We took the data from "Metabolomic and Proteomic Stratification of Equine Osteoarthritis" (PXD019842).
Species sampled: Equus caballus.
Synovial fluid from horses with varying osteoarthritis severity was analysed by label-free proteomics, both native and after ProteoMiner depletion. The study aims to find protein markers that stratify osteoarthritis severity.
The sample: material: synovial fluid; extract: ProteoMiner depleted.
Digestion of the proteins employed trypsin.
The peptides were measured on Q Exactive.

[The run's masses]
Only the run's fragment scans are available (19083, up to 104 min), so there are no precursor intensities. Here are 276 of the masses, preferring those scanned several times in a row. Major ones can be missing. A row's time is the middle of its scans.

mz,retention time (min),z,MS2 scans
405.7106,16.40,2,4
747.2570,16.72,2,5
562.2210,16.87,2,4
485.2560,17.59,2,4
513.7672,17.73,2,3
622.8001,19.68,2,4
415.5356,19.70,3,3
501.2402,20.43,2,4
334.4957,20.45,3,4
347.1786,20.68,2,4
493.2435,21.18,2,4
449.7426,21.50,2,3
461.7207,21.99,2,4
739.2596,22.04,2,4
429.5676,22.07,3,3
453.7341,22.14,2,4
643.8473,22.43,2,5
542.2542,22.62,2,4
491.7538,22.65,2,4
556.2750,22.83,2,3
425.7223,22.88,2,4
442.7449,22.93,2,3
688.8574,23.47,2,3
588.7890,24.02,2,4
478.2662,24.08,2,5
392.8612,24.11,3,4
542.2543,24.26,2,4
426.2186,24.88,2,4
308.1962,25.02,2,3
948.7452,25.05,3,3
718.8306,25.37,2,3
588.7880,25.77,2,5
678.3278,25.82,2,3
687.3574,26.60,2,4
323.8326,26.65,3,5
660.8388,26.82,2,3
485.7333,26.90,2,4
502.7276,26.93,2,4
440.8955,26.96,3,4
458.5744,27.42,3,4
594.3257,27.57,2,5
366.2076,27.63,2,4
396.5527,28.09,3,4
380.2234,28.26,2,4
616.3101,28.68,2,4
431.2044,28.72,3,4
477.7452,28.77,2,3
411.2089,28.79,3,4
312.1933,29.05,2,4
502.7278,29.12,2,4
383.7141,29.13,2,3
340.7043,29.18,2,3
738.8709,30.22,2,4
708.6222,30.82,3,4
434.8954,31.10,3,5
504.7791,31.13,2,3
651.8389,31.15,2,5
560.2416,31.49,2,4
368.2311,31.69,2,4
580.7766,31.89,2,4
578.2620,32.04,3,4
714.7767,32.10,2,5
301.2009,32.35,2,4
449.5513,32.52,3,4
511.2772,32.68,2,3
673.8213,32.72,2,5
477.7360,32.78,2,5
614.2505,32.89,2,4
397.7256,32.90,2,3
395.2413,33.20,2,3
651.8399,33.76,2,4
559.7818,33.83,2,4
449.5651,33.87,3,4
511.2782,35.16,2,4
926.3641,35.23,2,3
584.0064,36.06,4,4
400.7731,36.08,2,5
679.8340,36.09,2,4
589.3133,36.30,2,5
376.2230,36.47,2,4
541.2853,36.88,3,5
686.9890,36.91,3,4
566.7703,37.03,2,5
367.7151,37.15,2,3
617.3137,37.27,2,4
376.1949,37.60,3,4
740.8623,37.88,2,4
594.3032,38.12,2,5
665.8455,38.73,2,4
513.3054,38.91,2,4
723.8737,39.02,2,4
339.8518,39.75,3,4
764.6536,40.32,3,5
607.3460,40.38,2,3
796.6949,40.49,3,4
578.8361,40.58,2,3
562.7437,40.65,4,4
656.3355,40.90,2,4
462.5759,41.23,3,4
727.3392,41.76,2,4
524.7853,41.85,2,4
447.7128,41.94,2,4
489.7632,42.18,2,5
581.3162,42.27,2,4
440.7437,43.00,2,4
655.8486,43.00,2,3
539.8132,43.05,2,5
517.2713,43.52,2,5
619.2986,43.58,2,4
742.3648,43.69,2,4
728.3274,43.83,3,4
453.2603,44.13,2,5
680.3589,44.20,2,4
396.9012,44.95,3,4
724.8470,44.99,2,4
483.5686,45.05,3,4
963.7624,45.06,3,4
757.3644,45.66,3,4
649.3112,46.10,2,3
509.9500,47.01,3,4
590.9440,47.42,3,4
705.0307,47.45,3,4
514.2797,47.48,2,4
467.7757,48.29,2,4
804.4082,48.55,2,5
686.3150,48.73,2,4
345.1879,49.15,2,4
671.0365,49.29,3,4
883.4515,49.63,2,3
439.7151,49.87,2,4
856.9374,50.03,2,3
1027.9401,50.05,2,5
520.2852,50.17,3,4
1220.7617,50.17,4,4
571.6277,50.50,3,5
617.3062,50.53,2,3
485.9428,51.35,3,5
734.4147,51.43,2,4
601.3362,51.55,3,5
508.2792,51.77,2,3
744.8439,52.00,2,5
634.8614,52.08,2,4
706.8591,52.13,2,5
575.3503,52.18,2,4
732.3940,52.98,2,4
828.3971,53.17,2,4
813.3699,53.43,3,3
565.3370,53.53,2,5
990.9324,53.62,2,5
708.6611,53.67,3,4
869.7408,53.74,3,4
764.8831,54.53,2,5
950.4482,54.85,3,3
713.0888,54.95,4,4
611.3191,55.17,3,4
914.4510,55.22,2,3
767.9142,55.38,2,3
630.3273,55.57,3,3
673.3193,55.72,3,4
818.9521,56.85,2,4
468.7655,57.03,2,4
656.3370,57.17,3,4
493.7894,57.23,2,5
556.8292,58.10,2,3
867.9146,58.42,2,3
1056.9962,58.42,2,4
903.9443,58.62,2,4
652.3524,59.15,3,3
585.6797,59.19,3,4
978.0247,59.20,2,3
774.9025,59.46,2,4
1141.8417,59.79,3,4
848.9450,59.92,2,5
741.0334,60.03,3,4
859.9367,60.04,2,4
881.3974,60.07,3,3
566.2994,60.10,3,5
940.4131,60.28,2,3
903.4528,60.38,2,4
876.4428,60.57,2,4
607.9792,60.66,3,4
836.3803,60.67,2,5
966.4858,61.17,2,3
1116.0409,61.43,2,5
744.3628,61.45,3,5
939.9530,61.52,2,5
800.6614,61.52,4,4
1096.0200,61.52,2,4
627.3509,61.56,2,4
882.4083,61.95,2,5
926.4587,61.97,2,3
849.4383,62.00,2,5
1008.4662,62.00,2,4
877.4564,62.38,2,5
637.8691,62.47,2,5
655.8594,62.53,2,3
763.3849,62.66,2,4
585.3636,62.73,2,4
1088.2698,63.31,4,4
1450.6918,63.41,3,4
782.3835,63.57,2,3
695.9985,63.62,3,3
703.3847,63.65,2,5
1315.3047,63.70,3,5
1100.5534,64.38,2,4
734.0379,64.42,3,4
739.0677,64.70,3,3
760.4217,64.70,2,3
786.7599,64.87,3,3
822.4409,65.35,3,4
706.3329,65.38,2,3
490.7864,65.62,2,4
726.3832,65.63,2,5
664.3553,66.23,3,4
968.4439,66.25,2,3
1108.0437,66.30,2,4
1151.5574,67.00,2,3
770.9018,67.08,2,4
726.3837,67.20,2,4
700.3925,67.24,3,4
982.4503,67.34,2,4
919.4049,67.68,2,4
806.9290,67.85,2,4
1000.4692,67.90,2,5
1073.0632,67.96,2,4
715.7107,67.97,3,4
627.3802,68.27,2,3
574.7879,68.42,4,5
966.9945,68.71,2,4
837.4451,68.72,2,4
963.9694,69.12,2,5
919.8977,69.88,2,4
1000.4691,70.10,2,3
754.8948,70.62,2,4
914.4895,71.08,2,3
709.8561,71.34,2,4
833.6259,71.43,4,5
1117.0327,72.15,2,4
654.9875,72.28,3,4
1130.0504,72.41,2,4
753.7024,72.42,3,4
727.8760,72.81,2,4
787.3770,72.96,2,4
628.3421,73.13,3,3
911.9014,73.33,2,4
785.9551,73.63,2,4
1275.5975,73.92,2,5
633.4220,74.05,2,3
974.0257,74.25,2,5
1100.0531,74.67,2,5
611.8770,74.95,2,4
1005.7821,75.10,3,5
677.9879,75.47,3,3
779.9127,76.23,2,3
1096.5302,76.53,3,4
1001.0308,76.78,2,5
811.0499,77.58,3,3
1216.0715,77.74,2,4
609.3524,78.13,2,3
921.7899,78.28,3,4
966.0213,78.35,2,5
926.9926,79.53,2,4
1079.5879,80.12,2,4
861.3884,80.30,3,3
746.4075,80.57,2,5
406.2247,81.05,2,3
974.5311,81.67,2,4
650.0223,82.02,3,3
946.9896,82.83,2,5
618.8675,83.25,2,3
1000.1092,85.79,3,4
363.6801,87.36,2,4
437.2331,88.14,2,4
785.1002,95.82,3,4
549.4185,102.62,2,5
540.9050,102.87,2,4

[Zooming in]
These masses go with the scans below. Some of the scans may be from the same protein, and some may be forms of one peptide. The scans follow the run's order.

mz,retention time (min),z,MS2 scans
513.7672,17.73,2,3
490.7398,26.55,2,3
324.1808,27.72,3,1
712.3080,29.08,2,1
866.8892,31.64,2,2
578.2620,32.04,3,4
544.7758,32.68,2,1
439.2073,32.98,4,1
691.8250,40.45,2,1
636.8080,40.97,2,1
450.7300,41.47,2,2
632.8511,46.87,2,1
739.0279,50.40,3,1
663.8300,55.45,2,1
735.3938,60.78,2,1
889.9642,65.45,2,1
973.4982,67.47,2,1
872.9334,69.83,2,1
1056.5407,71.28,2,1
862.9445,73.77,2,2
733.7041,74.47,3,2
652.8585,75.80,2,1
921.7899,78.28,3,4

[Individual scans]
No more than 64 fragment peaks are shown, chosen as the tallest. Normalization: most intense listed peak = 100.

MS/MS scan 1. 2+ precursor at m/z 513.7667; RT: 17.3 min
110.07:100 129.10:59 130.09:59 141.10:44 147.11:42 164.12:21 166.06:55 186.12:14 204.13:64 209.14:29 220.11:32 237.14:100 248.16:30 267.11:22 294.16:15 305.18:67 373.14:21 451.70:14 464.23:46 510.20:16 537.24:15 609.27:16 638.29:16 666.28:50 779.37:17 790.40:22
Fragment annotation: 147.11: y1+ +K, 248.16: y2+ +T, 790.40: y6+, 464.23: y7++ +H, 237.14: b2+ +VH, 537.24: b4+ +E[+57.0215]N, 666.28: b5+ +E, 779.37: b6+ +I, 129.10: y1-H2O+, 130.09: y1-NH3+, 294.16: y5-NH3++, 209.14: a2+, 638.29: a5+, 110.07: imm(H)
Best hit: VHE[+57.0215]NEITK
Posterior probability: 0.55
Competing matches: VHENE[+57.0215]ITK (0.20)
The peaks do not settle the modification site.
From: Decorin (DCN, O46542), if the peptide is right

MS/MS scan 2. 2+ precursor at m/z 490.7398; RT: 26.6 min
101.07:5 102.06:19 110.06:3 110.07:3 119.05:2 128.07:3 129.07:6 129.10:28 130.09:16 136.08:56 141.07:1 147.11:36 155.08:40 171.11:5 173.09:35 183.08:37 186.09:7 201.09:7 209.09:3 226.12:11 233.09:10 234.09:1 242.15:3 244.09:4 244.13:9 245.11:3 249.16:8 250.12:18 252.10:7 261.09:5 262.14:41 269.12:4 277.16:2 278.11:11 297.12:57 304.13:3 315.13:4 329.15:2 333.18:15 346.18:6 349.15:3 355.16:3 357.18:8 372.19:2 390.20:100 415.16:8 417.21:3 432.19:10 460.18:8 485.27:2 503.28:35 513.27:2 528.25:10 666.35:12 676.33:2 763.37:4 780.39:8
Fragment annotation: 147.11: y1+ +K, 262.14: y2+ +D, 333.18: y3+ +A, 390.20: y4+ +G, 503.28: y5+ +I, 666.35: y6+ +Y, 780.39: y7+ +N, 201.09: b2+ +EA, 315.13: b3+ +N, 129.10: y1-H2O+, 130.09: y1-NH3+, 244.13: y2-H2O+, 245.11: y2-NH3+, 372.19: y4-H2O+, 485.27: y5-H2O+, 763.37: y7-NH3+, 417.21: y8-H2O++, 183.08: b2-H2O+, 297.12: b3-H2O+, 460.18: b4-H2O+, 102.06: a1+, 173.09: a2+, 101.07: internal-GA-CO, 129.07: internal-GA, 171.11: internal-IG, 186.09: internal-AN, 242.15: internal-IGA, 244.09: internal-GAD, 249.16: internal-YI-CO, 250.12: internal-NY-CO, 277.16: internal-YI, 278.11: internal-NY, 349.15: internal-ANY, 357.18: internal-IGAD, 136.08: imm(Y)
Best hit: EANYIGADK
Posterior probability: 0.99
From: Serum amyloid A protein (LOC102150143, F6ZPQ6)

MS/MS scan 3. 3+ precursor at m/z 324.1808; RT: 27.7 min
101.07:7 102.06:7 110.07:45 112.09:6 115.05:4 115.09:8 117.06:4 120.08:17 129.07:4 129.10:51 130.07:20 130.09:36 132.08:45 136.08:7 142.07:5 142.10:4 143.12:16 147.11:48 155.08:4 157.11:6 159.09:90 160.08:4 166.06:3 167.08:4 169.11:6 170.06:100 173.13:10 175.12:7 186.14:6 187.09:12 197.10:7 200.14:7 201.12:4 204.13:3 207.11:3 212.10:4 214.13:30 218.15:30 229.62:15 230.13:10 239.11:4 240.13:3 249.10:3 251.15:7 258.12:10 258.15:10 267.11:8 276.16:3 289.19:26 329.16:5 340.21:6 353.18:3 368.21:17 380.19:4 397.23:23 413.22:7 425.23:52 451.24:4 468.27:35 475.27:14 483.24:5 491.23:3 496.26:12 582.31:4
Fragment annotation: 147.11: y1+ +K, 218.15: y2+ +A, 289.19: y3+ +A, 475.27: y4+ +W, 214.13: b2+ +RG, 368.21: b4+ +PG, 425.23: b5+ +G, 496.26: b6+ +A, 129.10: y1-H2O+, 130.09: y1-NH3+, 200.14: y2-H2O+, 201.12: y2-NH3+, 229.62: y4-NH3++, 197.10: b2-NH3+, 186.14: a2+, 340.21: a4+, 397.23: a5+, 468.27: a6+, 101.07: internal-GA-CO, 129.07: internal-GA, 155.08: internal-GP, 212.10: internal-GPG, 230.13: internal-AW-CO, 258.12: internal-AW, 329.16: internal-AWA, 112.09: imm(R-NH3), 159.09: imm(W)
Best hit: RGPGGAWAAK
Posterior probability: 0.99
From: Serum amyloid A protein (LOC102150143, F6ZPQ6)

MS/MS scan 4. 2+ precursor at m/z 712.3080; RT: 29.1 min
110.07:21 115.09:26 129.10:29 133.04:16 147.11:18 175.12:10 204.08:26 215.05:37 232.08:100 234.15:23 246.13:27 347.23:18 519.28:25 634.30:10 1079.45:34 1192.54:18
Fragment annotation: 147.11: y1+ +K, 234.15: y2+ +S, 347.23: y3+ +L, 519.28: y5+ +GD, 634.30: y6+ +D, 1079.45: y10+, 1192.54: y11+ +I, 232.08: b2+ +AC[+57.0215], 129.10: y1-H2O+, 204.08: a2+, 133.04: imm(C(cam))
Best hit: AC[+57.0215]IDSNEDGDLSK
Posterior probability: 0.99
From: Tripeptidyl-peptidase 2 (TPP2, A0A3Q2KK21)

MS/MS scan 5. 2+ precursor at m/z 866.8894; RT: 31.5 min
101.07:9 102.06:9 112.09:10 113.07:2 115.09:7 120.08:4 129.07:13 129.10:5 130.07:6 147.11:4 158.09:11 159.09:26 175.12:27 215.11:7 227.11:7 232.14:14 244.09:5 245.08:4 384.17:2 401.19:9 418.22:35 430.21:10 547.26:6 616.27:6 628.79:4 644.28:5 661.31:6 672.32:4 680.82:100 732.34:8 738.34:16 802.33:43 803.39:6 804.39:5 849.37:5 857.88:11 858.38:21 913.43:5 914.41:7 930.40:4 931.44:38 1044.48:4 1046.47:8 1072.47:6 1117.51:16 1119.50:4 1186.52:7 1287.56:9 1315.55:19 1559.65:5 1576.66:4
Fragment annotation: 175.12: y1+ +R, 232.14: y2+ +G, 418.22: y3+ +W, 547.26: y4+ +E, 661.31: y5+ +N, 732.34: y6+ +A, 931.44: y8+ +QA, 1046.47: y9+ +D, 1117.51: y10+ +A, 680.82: y12++ +SR, 738.34: y13++ +D, 129.07: b2+ +GA, 616.27: b6+, 802.33: b8+ +AD, 930.40: b9+ +Q, 1072.47: b11+ +AA, 1186.52: b12+ +N, 1315.55: b13+ +E, 158.09: y1-NH3+, 215.11: y2-NH3+, 401.19: y3-NH3+, 644.28: y5-NH3+, 913.43: y8-H2O+, 914.41: y8-NH3+, 628.79: y11-NH3++, 672.32: y12-NH3++, 101.07: a2+, 1287.56: a13+, 857.88: prec-H2O++, 858.38: prec-NH3++, 244.09: internal-DQ, 245.08: internal-ED, 430.21: internal-DSRA, 102.06: imm(E), 112.09: imm(R-NH3), 159.09: imm(W)
Best hit: GAEDSRADQAANEWGR
Posterior probability: 0.99
From: Serum amyloid A protein (LOC102150143, F6ZPQ6)

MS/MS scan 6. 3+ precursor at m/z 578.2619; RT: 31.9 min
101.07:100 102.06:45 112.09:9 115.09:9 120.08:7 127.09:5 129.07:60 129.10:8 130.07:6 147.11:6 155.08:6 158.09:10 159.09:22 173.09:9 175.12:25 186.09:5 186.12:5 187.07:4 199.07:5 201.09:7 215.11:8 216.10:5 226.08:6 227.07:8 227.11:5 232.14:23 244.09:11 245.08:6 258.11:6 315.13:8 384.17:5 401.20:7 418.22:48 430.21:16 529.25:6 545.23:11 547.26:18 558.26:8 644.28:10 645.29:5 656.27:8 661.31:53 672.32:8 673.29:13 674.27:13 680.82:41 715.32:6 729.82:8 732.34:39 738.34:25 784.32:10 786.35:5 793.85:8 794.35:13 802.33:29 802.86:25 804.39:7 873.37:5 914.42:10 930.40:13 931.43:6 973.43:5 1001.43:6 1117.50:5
Same neutral mass as scan 5, at another charge and at about the same time. Shared peaks include that scan's y3+, y4+, y5+, y6+, y8+, y10+, y12++ and y13++.
Fragment annotation: 175.12: y1+ +R, 232.14: y2+ +G, 418.22: y3+ +W, 547.26: y4+ +E, 661.31: y5+ +N, 732.34: y6+ +A, 931.43: y8+ +QA, 1117.50: y10+ +AD, 680.82: y12++ +SR, 738.34: y13++ +D, 802.86: y14++ +E, 129.07: b2+ +GA, 258.11: b3+ +E, 802.33: b8+, 930.40: b9+ +Q, 1001.43: b10+ +A, 158.09: y1-NH3+, 215.11: y2-NH3+, 401.20: y3-NH3+, 529.25: y4-H2O+, 644.28: y5-NH3+, 715.32: y6-NH3+, 786.35: y7-NH3+, 914.42: y8-NH3+, 729.82: y13-NH3++, 793.85: y14-H2O++, 794.35: y14-NH3++, 784.32: b8-H2O+, 101.07: a2+, 973.43: a10+, 173.09: internal-AE-CO, 186.09: internal-AN, 187.07: internal-AD, 201.09: internal-AE, 216.10: internal-DQ-CO, 227.07: internal-ED-H2O, 244.09: internal-DQ, 245.08: internal-ED, 315.13: internal-ADQ, 430.21: internal-DSRA, 102.06: imm(E), 112.09: imm(R-NH3), 159.09: imm(W)
Best hit: GAEDSRADQAANEWGR
Posterior probability: 0.99
From: Serum amyloid A protein (LOC102150143, F6ZPQ6)

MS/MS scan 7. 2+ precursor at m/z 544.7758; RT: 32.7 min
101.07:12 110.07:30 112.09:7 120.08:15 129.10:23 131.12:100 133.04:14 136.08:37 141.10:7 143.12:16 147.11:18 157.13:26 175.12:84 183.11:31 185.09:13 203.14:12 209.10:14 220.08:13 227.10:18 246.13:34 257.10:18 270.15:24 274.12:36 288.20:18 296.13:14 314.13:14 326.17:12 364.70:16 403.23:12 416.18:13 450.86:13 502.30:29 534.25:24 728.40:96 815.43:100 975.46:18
Fragment annotation: 175.12: y1+ +R, 403.23: y3+ +VE, 502.30: y4+ +V, 728.40: y6+ +PE, 364.70: y6++, 815.43: y7+ +S, 975.46: y8+ +C[+57.0215], 274.12: b2+ +LC[+57.0215], 246.13: a2+, 185.09: internal-SP, 227.10: internal-PE, 296.13: internal-SPE-H2O, 314.13: internal-SPE, 326.17: internal-PEV, 112.09: imm(R-NH3), 133.04: imm(C(cam))
Best hit: LC[+57.0215]SPEVVER
Posterior probability: 0.99
From: Caspase-1 (CASP1, Q9TV13)

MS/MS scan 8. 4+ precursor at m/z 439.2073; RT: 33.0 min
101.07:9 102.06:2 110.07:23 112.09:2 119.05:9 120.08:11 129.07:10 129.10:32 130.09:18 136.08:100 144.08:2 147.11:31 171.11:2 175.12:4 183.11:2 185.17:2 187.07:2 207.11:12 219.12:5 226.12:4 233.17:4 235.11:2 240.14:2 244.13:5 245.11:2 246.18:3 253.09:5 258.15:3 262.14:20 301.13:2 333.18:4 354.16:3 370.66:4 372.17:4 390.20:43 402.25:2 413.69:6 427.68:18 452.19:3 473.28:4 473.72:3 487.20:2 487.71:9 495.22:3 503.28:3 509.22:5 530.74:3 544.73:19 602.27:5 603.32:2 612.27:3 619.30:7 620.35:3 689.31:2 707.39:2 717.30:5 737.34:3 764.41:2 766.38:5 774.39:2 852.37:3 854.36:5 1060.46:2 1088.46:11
Against scan 2, the neutral mass is about 773.34 Da heavier. The peaks in common include that scan's y1+, y2+, y3+, y4+ and y5+. Shifted by that mass: that scan's b3+ to 1088.46 (b9+ here).
Fragment annotation: 147.11: y1+ +K, 262.14: y2+ +D, 333.18: y3+ +A, 390.20: y4+ +G, 503.28: y5+ +I, 235.11: b2+ +AY, 372.17: b3+ +H, 487.20: b4+ +D, 452.19: b7++ +MRE, 487.71: b8++ +A, 1088.46: b9+ +N, 544.73: b9++, 129.10: y1-H2O+, 130.09: y1-NH3+, 244.13: y2-H2O+, 245.11: y2-NH3+, 354.16: b3-H2O+, 207.11: a2+, 1060.46: a9+, 101.07: internal-GA-CO, 129.07: internal-GA, 171.11: internal-IG, 187.07: internal-AD, 253.09: internal-HD, 301.13: internal-YH, 102.06: imm(E), 110.07: imm(H), 112.09: imm(R-NH3), 136.08: imm(Y)
Best hit: AYHDMREANYIGADK
Posterior probability: 0.99
From: Serum amyloid A protein (LOC102150143, F6ZPQ6)
Probably mixed in: NGSFANLR [z=2] - 175.12: y1+, 402.25: y3+, 473.28: y4+, 620.35: y5+, 707.39: y6+, 764.41: y7+

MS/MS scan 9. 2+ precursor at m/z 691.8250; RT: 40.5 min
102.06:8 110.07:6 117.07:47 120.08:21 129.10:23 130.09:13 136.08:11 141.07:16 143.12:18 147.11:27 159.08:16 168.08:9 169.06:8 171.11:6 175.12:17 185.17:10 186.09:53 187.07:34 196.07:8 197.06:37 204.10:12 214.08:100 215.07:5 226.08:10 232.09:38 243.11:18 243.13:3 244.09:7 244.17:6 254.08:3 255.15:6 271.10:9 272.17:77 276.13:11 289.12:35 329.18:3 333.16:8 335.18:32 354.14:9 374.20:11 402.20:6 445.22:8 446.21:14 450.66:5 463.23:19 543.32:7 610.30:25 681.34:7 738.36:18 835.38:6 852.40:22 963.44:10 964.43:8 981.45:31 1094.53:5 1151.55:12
Fragment annotation: 147.11: y1+ +K, 335.18: y3+ +GM, 463.23: y4+ +Q, 610.30: y5+ +F, 681.34: y6+ +A, 738.36: y7+ +G, 852.40: y8+ +N, 981.45: y9+ +E, 1094.53: y10+ +I, 1151.55: y11+ +G, 232.09: b2+ +[+57.0215]-SS, 289.12: b3+ +G, 402.20: b4+ +I, 129.10: y1-H2O+, 130.09: y1-NH3+, 445.22: y4-H2O+, 446.21: y4-NH3+, 835.38: y8-NH3+, 963.44: y9-H2O+, 964.43: y9-NH3+, 214.08: b2-H2O+, 271.10: b3-H2O+, 117.07: a1+, 204.10: a2+, 374.20: a4+, 143.12: internal-GI-CO, 171.11: internal-GI, 186.09: internal-QG, 226.08: internal-EN-H2O, 243.11: internal-NGA, 243.13: internal-IE, 244.09: internal-EN, 276.13: internal-FQ, 333.16: internal-FQG, 102.06: imm(E), 120.08: imm(F)
Best hit: [+57.0215]-SSGIENGAFQGMK
Posterior probability: 0.65
From: Decorin (DCN, O46542), if the peptide is right

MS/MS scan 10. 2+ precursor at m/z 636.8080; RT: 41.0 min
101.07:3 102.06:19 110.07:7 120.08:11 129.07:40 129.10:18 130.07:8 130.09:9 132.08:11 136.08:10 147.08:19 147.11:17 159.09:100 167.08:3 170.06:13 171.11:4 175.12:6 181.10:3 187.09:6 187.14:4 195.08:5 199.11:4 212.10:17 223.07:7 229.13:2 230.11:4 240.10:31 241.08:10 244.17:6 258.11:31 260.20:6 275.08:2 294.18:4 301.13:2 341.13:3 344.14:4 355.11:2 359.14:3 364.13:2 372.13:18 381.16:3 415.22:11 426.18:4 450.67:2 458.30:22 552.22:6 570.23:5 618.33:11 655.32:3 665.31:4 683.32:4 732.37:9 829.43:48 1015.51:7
Fragment annotation: 147.11: y1+ +K, 260.20: y2+ +I, 458.30: y4+ +PT, 618.33: y5+ +C[+57.0215], 732.37: y6+ +N, 829.43: y7+ +P, 415.22: y7++, 1015.51: y8+ +W, 258.11: b2+ +EQ, 129.10: y1-H2O+, 130.09: y1-NH3+, 240.10: b2-H2O+, 241.08: b2-NH3+, 426.18: b3-H2O+, 102.06: a1+, 230.11: a2+, 171.11: internal-PT-CO, 181.10: internal-PT-H2O, 199.11: internal-PT, 212.10: internal-PN, 275.08: internal-NC[+57.0215], 341.13: internal-C[+57.0215]PT-H2O, 359.14: internal-C[+57.0215]PT, 372.13: internal-PNC[+57.0215], 570.23: internal-PNC[+57.0215]PT, 683.32: internal-PNC[+57.0215]PTI, 101.07: imm(Q), 159.09: imm(W)
Best hit: EQWPNC[+57.0215]PTIK
Posterior probability: 0.99
From: Cathepsin B (CTSB, A0A3Q2LB56)

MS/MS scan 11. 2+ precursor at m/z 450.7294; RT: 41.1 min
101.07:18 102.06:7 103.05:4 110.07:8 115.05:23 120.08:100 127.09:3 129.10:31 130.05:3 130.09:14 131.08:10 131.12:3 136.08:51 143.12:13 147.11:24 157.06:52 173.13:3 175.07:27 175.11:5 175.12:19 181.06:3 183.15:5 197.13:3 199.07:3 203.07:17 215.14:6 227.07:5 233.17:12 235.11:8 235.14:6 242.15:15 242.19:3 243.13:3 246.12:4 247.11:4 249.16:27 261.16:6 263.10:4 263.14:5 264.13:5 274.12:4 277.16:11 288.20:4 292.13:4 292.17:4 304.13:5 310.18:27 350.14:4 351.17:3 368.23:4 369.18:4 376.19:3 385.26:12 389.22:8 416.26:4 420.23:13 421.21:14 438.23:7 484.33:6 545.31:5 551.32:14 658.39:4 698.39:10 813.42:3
Fragment annotation: 147.11: y1+ +K, 310.18: y2+ +Y, 438.23: y3+ +Q, 551.32: y4+ +L, 698.39: y5+ +F, 813.42: y6+ +D, 203.07: b2+ +SD, 350.14: b3+ +F, 129.10: y1-H2O+, 130.09: y1-NH3+, 292.17: y2-H2O+, 420.23: y3-H2O+, 421.21: y3-NH3+, 175.07: a2+, 233.17: internal-FL-CO, 235.11: internal-DF-CO, 242.15: internal-LQ, 261.16: internal-FL, 263.10: internal-DF, 264.13: internal-QY-CO, 292.13: internal-QY, 376.19: internal-DFL, 389.22: internal-FLQ, 101.07: imm(Q), 120.08: imm(F), 136.08: imm(Y)
Best hit: SDFLQYK
Posterior probability: 0.99
From: Cathepsin B (CTSB, A0A3Q2LB56)

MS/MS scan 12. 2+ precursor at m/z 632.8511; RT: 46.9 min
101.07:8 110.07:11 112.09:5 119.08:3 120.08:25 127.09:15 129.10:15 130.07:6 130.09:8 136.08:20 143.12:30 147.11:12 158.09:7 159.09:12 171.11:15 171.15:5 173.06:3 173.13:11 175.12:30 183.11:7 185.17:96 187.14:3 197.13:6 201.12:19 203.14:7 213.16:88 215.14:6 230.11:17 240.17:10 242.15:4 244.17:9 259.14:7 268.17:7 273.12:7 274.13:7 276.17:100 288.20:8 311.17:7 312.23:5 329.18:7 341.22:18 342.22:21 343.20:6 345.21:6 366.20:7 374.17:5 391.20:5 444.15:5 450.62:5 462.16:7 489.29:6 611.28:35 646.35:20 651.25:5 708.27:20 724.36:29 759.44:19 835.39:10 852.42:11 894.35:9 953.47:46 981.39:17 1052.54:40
Fragment annotation: 175.12: y1+ +R, 276.17: y2+ +T, 391.20: y3+ +D, 611.28: y5+ +GY, 724.36: y6+ +L, 852.42: y7+ +Q, 953.47: y8+ +T, 1052.54: y9+ +V, 213.16: b2+ +LV, 312.23: b3+ +V, 158.09: y1-NH3+, 259.14: y2-NH3+, 374.17: y3-NH3+, 835.39: y7-NH3+, 185.17: a2+, 143.12: internal-LG-CO, 171.11: internal-LG, 173.13: internal-VT-CO, 183.11: internal-VT-H2O, 201.12: internal-VT, 230.11: internal-TQ, 242.15: internal-QL, 311.17: internal-VTQ-H2O, 329.18: internal-VTQ, 343.20: internal-TQL, 101.07: imm(Q), 112.09: imm(R-NH3), 136.08: imm(Y)
Best hit: LVVTQLGYDTR
Posterior probability: 0.99
From: ATP-dependent 6-phosphofructokinase (PFKP, A0A3Q2H4G7)

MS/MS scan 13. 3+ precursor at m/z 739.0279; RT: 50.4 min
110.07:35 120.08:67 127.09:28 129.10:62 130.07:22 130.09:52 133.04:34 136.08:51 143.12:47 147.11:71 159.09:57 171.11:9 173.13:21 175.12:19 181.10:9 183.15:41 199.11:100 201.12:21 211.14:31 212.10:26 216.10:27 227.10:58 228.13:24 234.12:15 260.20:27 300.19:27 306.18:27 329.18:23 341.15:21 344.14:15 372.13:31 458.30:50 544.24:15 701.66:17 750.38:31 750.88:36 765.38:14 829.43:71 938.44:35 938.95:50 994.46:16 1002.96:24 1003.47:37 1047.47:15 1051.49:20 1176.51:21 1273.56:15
Relative to scan 10, this peptide measures about 942.46 Da heavier. The peaks in common include scan 10's y1+, y2+, y4+ and y7+.
Fragment annotation: 147.11: y1+ +K, 260.20: y2+ +I, 458.30: y4+ +PT, 829.43: y7+ +PNC[+57.0215], 750.38: y12++, 938.44: y15++ +NFD, 1002.96: y16++ +E, 1051.49: y17++ +P, 211.14: b2+ +LP, 129.10: y1-H2O+, 130.09: y1-NH3+, 994.46: y16-NH3++, 183.15: a2+, 341.15: internal-PEN, 372.13: internal-PNC[+57.0215], 120.08: imm(F), 133.04: imm(C(cam)), 159.09: imm(W), 750.88: y12++ 13C, 938.95: y15++ 13C, 1003.47: y16++ 13C
Best hit: LPENFDAREQWPNC[+57.0215]PTIK
Posterior probability: 0.90
From: Cathepsin B (CTSB, A0A3Q2LB56)

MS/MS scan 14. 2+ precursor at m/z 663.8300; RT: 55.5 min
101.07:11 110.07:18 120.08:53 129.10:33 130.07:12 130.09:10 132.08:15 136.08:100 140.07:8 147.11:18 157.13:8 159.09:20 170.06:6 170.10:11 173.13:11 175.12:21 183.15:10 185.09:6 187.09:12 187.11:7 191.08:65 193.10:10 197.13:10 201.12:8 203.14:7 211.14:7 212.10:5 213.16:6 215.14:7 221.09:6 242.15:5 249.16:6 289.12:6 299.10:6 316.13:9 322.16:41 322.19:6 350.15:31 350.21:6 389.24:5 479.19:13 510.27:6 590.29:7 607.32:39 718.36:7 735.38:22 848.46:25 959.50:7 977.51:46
Fragment annotation: 175.12: y1+ +R, 322.19: y2+ +F, 510.27: y4+ +ST, 607.32: y5+ +P, 735.38: y6+ +Q, 848.46: y7+ +I, 977.51: y8+ +E, 350.15: b2+ +YW, 479.19: b3+ +E, 590.29: y5-NH3+, 718.36: y6-NH3+, 959.50: y8-H2O+, 322.16: a2+, 185.09: internal-PS, 242.15: internal-IQ, 316.13: internal-WE, 101.07: imm(Q), 120.08: imm(F), 136.08: imm(Y), 159.09: imm(W)
Best hit: YWEIQPSTFR
Posterior probability: 0.99
From: Decorin (DCN, O46542)

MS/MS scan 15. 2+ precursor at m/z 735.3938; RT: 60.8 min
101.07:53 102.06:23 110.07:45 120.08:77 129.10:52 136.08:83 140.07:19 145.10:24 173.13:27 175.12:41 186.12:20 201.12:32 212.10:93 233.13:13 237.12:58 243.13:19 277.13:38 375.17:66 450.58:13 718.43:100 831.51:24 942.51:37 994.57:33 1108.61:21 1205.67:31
Fragment annotation: 175.12: y1+ +R, 718.43: y6+, 831.51: y7+ +L, 994.57: y8+ +Y, 1108.61: y9+ +N, 1205.67: y10+ +P, 237.12: a2+, 375.17: internal-YPN, 136.08: imm(Y)
Best hit: TYPNYLPLYVAR
Posterior probability: 0.99
From: Tripeptidyl-peptidase 2 (TPP2, A0A3Q2KK21)

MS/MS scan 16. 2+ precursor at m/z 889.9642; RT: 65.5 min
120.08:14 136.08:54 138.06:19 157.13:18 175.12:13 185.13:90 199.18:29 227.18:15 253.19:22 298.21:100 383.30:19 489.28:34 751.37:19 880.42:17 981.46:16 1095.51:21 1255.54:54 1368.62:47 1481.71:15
Fragment annotation: 175.12: y1+ +R, 489.28: y4+ +NLS, 751.37: y6+ +FD, 880.42: y7+ +E, 981.46: y8+ +T, 1095.51: y9+ +N, 1255.54: y10+ +C[+57.0215], 1368.62: y11+ +I, 1481.71: y12+ +I, 185.13: b2+ +LA, 298.21: b3+ +L, 157.13: a2+, 199.18: internal-LI-CO, 227.18: internal-LI, 120.08: imm(F)
Best hit: LALIIC[+57.0215]NTEFDNLSR
Posterior probability: 0.99
From: Caspase-1 (CASP1, Q9TV13)

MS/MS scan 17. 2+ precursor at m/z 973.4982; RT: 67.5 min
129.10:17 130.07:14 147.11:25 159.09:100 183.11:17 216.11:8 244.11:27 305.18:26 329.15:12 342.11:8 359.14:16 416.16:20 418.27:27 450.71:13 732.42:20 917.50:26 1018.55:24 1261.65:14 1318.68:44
Fragment annotation: 147.11: y1+ +K, 305.18: y3+ +GT, 418.27: y4+ +L, 732.42: y8+, 917.50: y10+ +GQ, 1018.55: y11+ +T, 1261.65: y13+ +GW, 1318.68: y14+ +G, 129.10: y1-H2O+, 216.11: internal-GW-CO, 244.11: internal-GW, 329.15: internal-GDVG, 359.14: internal-WGD, 416.16: internal-GWGD, 159.09: imm(W)
Best hit: IGWGDVGGWTGQGGSILGTK
Posterior probability: 0.90
From: ATP-dependent 6-phosphofructokinase (PFKP, A0A3Q2H4G7)

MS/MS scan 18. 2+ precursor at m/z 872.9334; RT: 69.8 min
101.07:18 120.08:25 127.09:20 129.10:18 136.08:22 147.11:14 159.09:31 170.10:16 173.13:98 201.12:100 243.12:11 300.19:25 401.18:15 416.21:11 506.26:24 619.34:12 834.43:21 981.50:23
Fragment annotation: 147.11: y1+ +K, 506.26: y5+, 619.34: y6+ +L, 834.43: y8+ +SQ, 981.50: y9+ +F, 201.12: b2+ +TV, 300.19: b3+ +V, 129.10: y1-H2O+, 173.13: a2+, 401.18: internal-VWD, 416.21: internal-SQLS, 101.07: imm(Q), 120.08: imm(F), 136.08: imm(Y), 159.09: imm(W)
Best hit: TVVWDYFSQLSNSAK
Posterior probability: 0.99
From: Apolipoprotein A-IV (APOA4, A0A5F5PEE6)

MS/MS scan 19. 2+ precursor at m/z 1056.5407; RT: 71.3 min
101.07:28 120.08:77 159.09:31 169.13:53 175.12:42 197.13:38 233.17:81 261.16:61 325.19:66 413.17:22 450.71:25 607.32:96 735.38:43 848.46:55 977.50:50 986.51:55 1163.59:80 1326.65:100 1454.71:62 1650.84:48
Against scan 14, the neutral mass is about 785.42 Da heavier. Recurring here: that scan's y1+, y5+, y6+, y7+ and y8+.
Fragment annotation: 175.12: y1+ +R, 607.32: y5+, 735.38: y6+ +Q, 848.46: y7+ +I, 977.50: y8+ +E, 1163.59: y9+ +W, 1326.65: y10+ +Y, 1454.71: y11+ +Q, 1650.84: y13+ +PV, 261.16: b2+ +LF, 233.17: a2+, 169.13: internal-PV-CO, 197.13: internal-PV, 325.19: internal-PVQ, 101.07: imm(Q), 120.08: imm(F), 159.09: imm(W)
Best hit: LFSNPVQYWEIQPSTFR
Posterior probability: 0.99
From: Decorin (DCN, O46542)

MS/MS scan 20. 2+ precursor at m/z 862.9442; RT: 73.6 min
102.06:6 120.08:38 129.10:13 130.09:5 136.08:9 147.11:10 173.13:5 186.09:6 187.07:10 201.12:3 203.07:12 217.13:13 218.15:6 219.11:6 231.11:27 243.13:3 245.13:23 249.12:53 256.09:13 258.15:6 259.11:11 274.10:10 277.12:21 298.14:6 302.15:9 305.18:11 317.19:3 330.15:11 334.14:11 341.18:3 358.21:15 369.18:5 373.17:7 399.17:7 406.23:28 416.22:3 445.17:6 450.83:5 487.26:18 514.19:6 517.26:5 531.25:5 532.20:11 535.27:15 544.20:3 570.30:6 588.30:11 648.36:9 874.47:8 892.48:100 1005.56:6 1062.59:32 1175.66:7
Fragment annotation: 147.11: y1+ +K, 218.15: y2+ +A, 305.18: y3+ +S, 406.23: y4+ +T, 535.27: y5+ +E, 648.36: y6+ +L, 892.48: y8+ +PF, 1005.56: y9+ +I, 1062.59: y10+ +G, 1175.66: y11+ +L, 277.12: b2+ +EF, 129.10: y1-H2O+, 130.09: y1-NH3+, 201.12: y2-NH3+, 517.26: y5-H2O+, 874.47: y8-H2O+, 259.11: b2-H2O+, 330.15: b3-H2O+, 445.17: b4-H2O+, 532.20: b5-H2O+, 102.06: a1+, 249.12: a2+, 187.07: internal-AD, 203.07: internal-DS, 217.13: internal-PF-CO, 219.11: internal-FA, 243.13: internal-LE, 245.13: internal-PF, 256.09: internal-ADS-H2O, 258.15: internal-SLG, 274.10: internal-ADS, 334.14: internal-FAD, 358.21: internal-IPF, 373.17: internal-DSLG, 487.26: internal-PFLE, 588.30: internal-PFLET, 120.08: imm(F)
Best hit: EFADSLGIPFLETSAK
Posterior probability: 0.99
From: small monomeric GTPase (RAB1A, A0A3Q2KRL5)

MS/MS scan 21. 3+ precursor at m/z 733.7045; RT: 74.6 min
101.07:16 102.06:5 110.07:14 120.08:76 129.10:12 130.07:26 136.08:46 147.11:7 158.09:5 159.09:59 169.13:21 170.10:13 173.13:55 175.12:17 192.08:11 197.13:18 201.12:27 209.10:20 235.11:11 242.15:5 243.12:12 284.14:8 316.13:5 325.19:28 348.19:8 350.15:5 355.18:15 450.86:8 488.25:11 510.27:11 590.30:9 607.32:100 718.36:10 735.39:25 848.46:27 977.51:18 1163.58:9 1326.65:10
Relative to scan 19, the neutral mass is about 87.02 Da heavier. Shared peaks include scan 19's y1+, y5+, y6+, y7+, y8+, y9+ and y10+. Moved by the same mass: scan 19's b2+ to 348.19 (b3+ here).
Fragment annotation: 175.12: y1+ +R, 510.27: y4+ +STF, 607.32: y5+ +P, 735.39: y6+ +Q, 848.46: y7+ +I, 977.51: y8+ +E, 1163.58: y9+ +W, 1326.65: y10+ +Y, 201.12: b2+ +SL, 348.19: b3+ +F, 158.09: y1-NH3+, 590.30: y5-NH3+, 718.36: y6-NH3+, 173.13: a2+, 169.13: internal-PV-CO, 197.13: internal-PV, 235.11: internal-FS, 242.15: internal-IQ, 316.13: internal-WE, 325.19: internal-PVQ, 350.15: internal-YW, 488.25: internal-PVQY, 101.07: imm(Q), 102.06: imm(E), 120.08: imm(F), 136.08: imm(Y), 159.09: imm(W)
Best hit: SLFSNPVQYWEIQPSTFR
Posterior probability: 0.99
From: Decorin (DCN, O46542)

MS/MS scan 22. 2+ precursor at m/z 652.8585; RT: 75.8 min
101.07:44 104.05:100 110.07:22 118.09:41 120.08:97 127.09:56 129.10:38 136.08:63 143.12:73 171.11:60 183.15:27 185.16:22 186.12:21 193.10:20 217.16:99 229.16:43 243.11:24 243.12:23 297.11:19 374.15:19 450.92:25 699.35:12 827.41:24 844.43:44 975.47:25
Fragment annotation: 118.09: y1+ +V, 217.16: y2+ +V, 171.11: b2+ +AV, 844.43: b8+, 975.47: b9+ +M, 699.35: b7-NH3+, 827.41: b8-NH3+, 143.12: a2+, 243.11: internal-NQ, 374.15: internal-NQM, 101.07: imm(Q), 104.05: imm(M), 120.08: imm(F)
Best hit: AVFNGLNQMIVV
Posterior probability: 0.90
From: Decorin (DCN, O46542)

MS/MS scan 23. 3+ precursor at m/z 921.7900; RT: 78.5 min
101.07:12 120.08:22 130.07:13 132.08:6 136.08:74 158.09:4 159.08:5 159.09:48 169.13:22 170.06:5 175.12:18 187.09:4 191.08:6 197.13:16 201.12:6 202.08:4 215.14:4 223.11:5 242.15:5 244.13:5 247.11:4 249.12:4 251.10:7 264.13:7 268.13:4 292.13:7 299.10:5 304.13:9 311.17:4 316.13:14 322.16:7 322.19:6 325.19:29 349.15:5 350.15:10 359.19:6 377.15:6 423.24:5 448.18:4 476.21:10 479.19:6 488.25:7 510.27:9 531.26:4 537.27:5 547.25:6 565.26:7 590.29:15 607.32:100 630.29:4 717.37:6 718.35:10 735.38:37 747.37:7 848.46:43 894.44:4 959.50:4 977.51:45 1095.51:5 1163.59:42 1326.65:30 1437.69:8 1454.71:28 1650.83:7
Compared with scan 21, the neutral mass is about 564.26 Da heavier. The peaks in common include that scan's y1+, y4+, y5+, y6+, y7+, y8+, y9+ and y10+.
Fragment annotation: 175.12: y1+ +R, 322.19: y2+ +F, 423.24: y3+ +T, 510.27: y4+ +S, 607.32: y5+ +P, 735.38: y6+ +Q, 848.46: y7+ +I, 977.51: y8+ +E, 1163.59: y9+ +W, 1326.65: y10+ +Y, 1454.71: y11+ +Q, 1650.83: y13+ +PV, 159.08: b2+ +AS, 565.26: b6+, 158.09: y1-NH3+, 590.29: y5-NH3+, 717.37: y6-H2O+, 718.35: y6-NH3+, 359.19: y6-H2O++, 959.50: y8-H2O+, 304.13: b3-H2O+, 448.18: b5-H2O+, 547.25: b6-H2O+, 747.37: b8-H2O+, 894.44: b9-H2O+, 1095.51: b11-H2O+, 537.27: a6+, 169.13: internal-PV-CO, 197.13: internal-PV, 201.12: internal-SL, 202.08: internal-SN, 223.11: internal-SY-CO, 242.15: internal-IQ, 244.13: internal-SGV, 249.12: internal-TF, 251.10: internal-SY, 264.13: internal-QY-CO, 292.13: internal-QY, 311.17: internal-NPV, 316.13: internal-WE, 322.16: internal-YW-CO, 325.19: internal-PVQ, 349.15: internal-FSN, 350.15: internal-YW, 479.19: internal-YWE, 488.25: internal-PVQY, 101.07: imm(Q), 120.08: imm(F), 136.08: imm(Y), 159.09: imm(W)
Best hit: ASYSGVSLFSNPVQYWEIQPSTFR
Posterior probability: 0.99
From: Decorin (DCN, O46542)

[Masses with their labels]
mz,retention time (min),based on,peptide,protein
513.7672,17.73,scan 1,VHE[+57.0215]NEITK (uncertain),"DCN, if the peptide is right"
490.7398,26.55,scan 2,EANYIGADK,Serum amyloid A protein (F6ZPQ6)
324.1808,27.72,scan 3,RGPGGAWAAK,Serum amyloid A protein (F6ZPQ6)
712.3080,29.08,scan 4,AC[+57.0215]IDSNEDGDLSK,TPP2
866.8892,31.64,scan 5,GAEDSRADQAANEWGR,Serum amyloid A protein (F6ZPQ6)
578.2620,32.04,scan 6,GAEDSRADQAANEWGR,Serum amyloid A protein (F6ZPQ6)
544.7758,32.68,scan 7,LC[+57.0215]SPEVVER,CASP1
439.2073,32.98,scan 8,AYHDMREANYIGADK,Serum amyloid A protein (F6ZPQ6)
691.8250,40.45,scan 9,[+57.0215]-SSGIENGAFQGMK (uncertain),"DCN, if the peptide is right"
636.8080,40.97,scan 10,EQWPNC[+57.0215]PTIK,CTSB
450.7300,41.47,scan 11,SDFLQYK,CTSB
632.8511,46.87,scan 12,LVVTQLGYDTR,PFKP
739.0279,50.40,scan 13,LPENFDAREQWPNC[+57.0215]PTIK,CTSB
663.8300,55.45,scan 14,YWEIQPSTFR,DCN
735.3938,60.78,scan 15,TYPNYLPLYVAR,TPP2
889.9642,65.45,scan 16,LALIIC[+57.0215]NTEFDNLSR,CASP1
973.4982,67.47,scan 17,IGWGDVGGWTGQGGSILGTK,PFKP
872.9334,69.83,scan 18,TVVWDYFSQLSNSAK,APOA4
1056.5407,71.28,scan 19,LFSNPVQYWEIQPSTFR,DCN
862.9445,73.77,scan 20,EFADSLGIPFLETSAK,RAB1A
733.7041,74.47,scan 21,SLFSNPVQYWEIQPSTFR,DCN
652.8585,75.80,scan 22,AVFNGLNQMIVV,DCN
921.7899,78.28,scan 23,ASYSGVSLFSNPVQYWEIQPSTFR,DCN

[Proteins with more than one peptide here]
- Scans 2, 3, 5, 6 and 8: 4 peptides of Serum amyloid A protein (LOC102150143, F6ZPQ6). These scans cover residues 36-50, 63-72 and 96-111 of its 128 residues.
- Scans 4 and 15: 2 peptides of Tripeptidyl-peptidase 2 (TPP2, A0A3Q2KK21). These scans cover residues 176-188 and 1016-1027 of its 1217 residues.
- Scans 7 and 16: 2 peptides of Caspase-1 (CASP1, Q9TV13). These scans cover residues 135-143 and 165-179 of its 405 residues.
- Scans 10, 11 and 13: 3 peptides of Cathepsin B (CTSB, A0A3Q2LB56). These scans cover residues 124-141 and 302-308 of its 384 residues.
- Scans 12 and 17: 2 peptides of ATP-dependent 6-phosphofructokinase (PFKP, A0A3Q2H4G7). These scans cover residues 292-302 and 462-481 of its 842 residues.
- Scans 14, 19, 21, 22 and 23: 5 peptides of Decorin (DCN, O46542). These scans cover residues 169-180 and 323-346 of its 360 residues. Scans 1 and 9 may belong here too.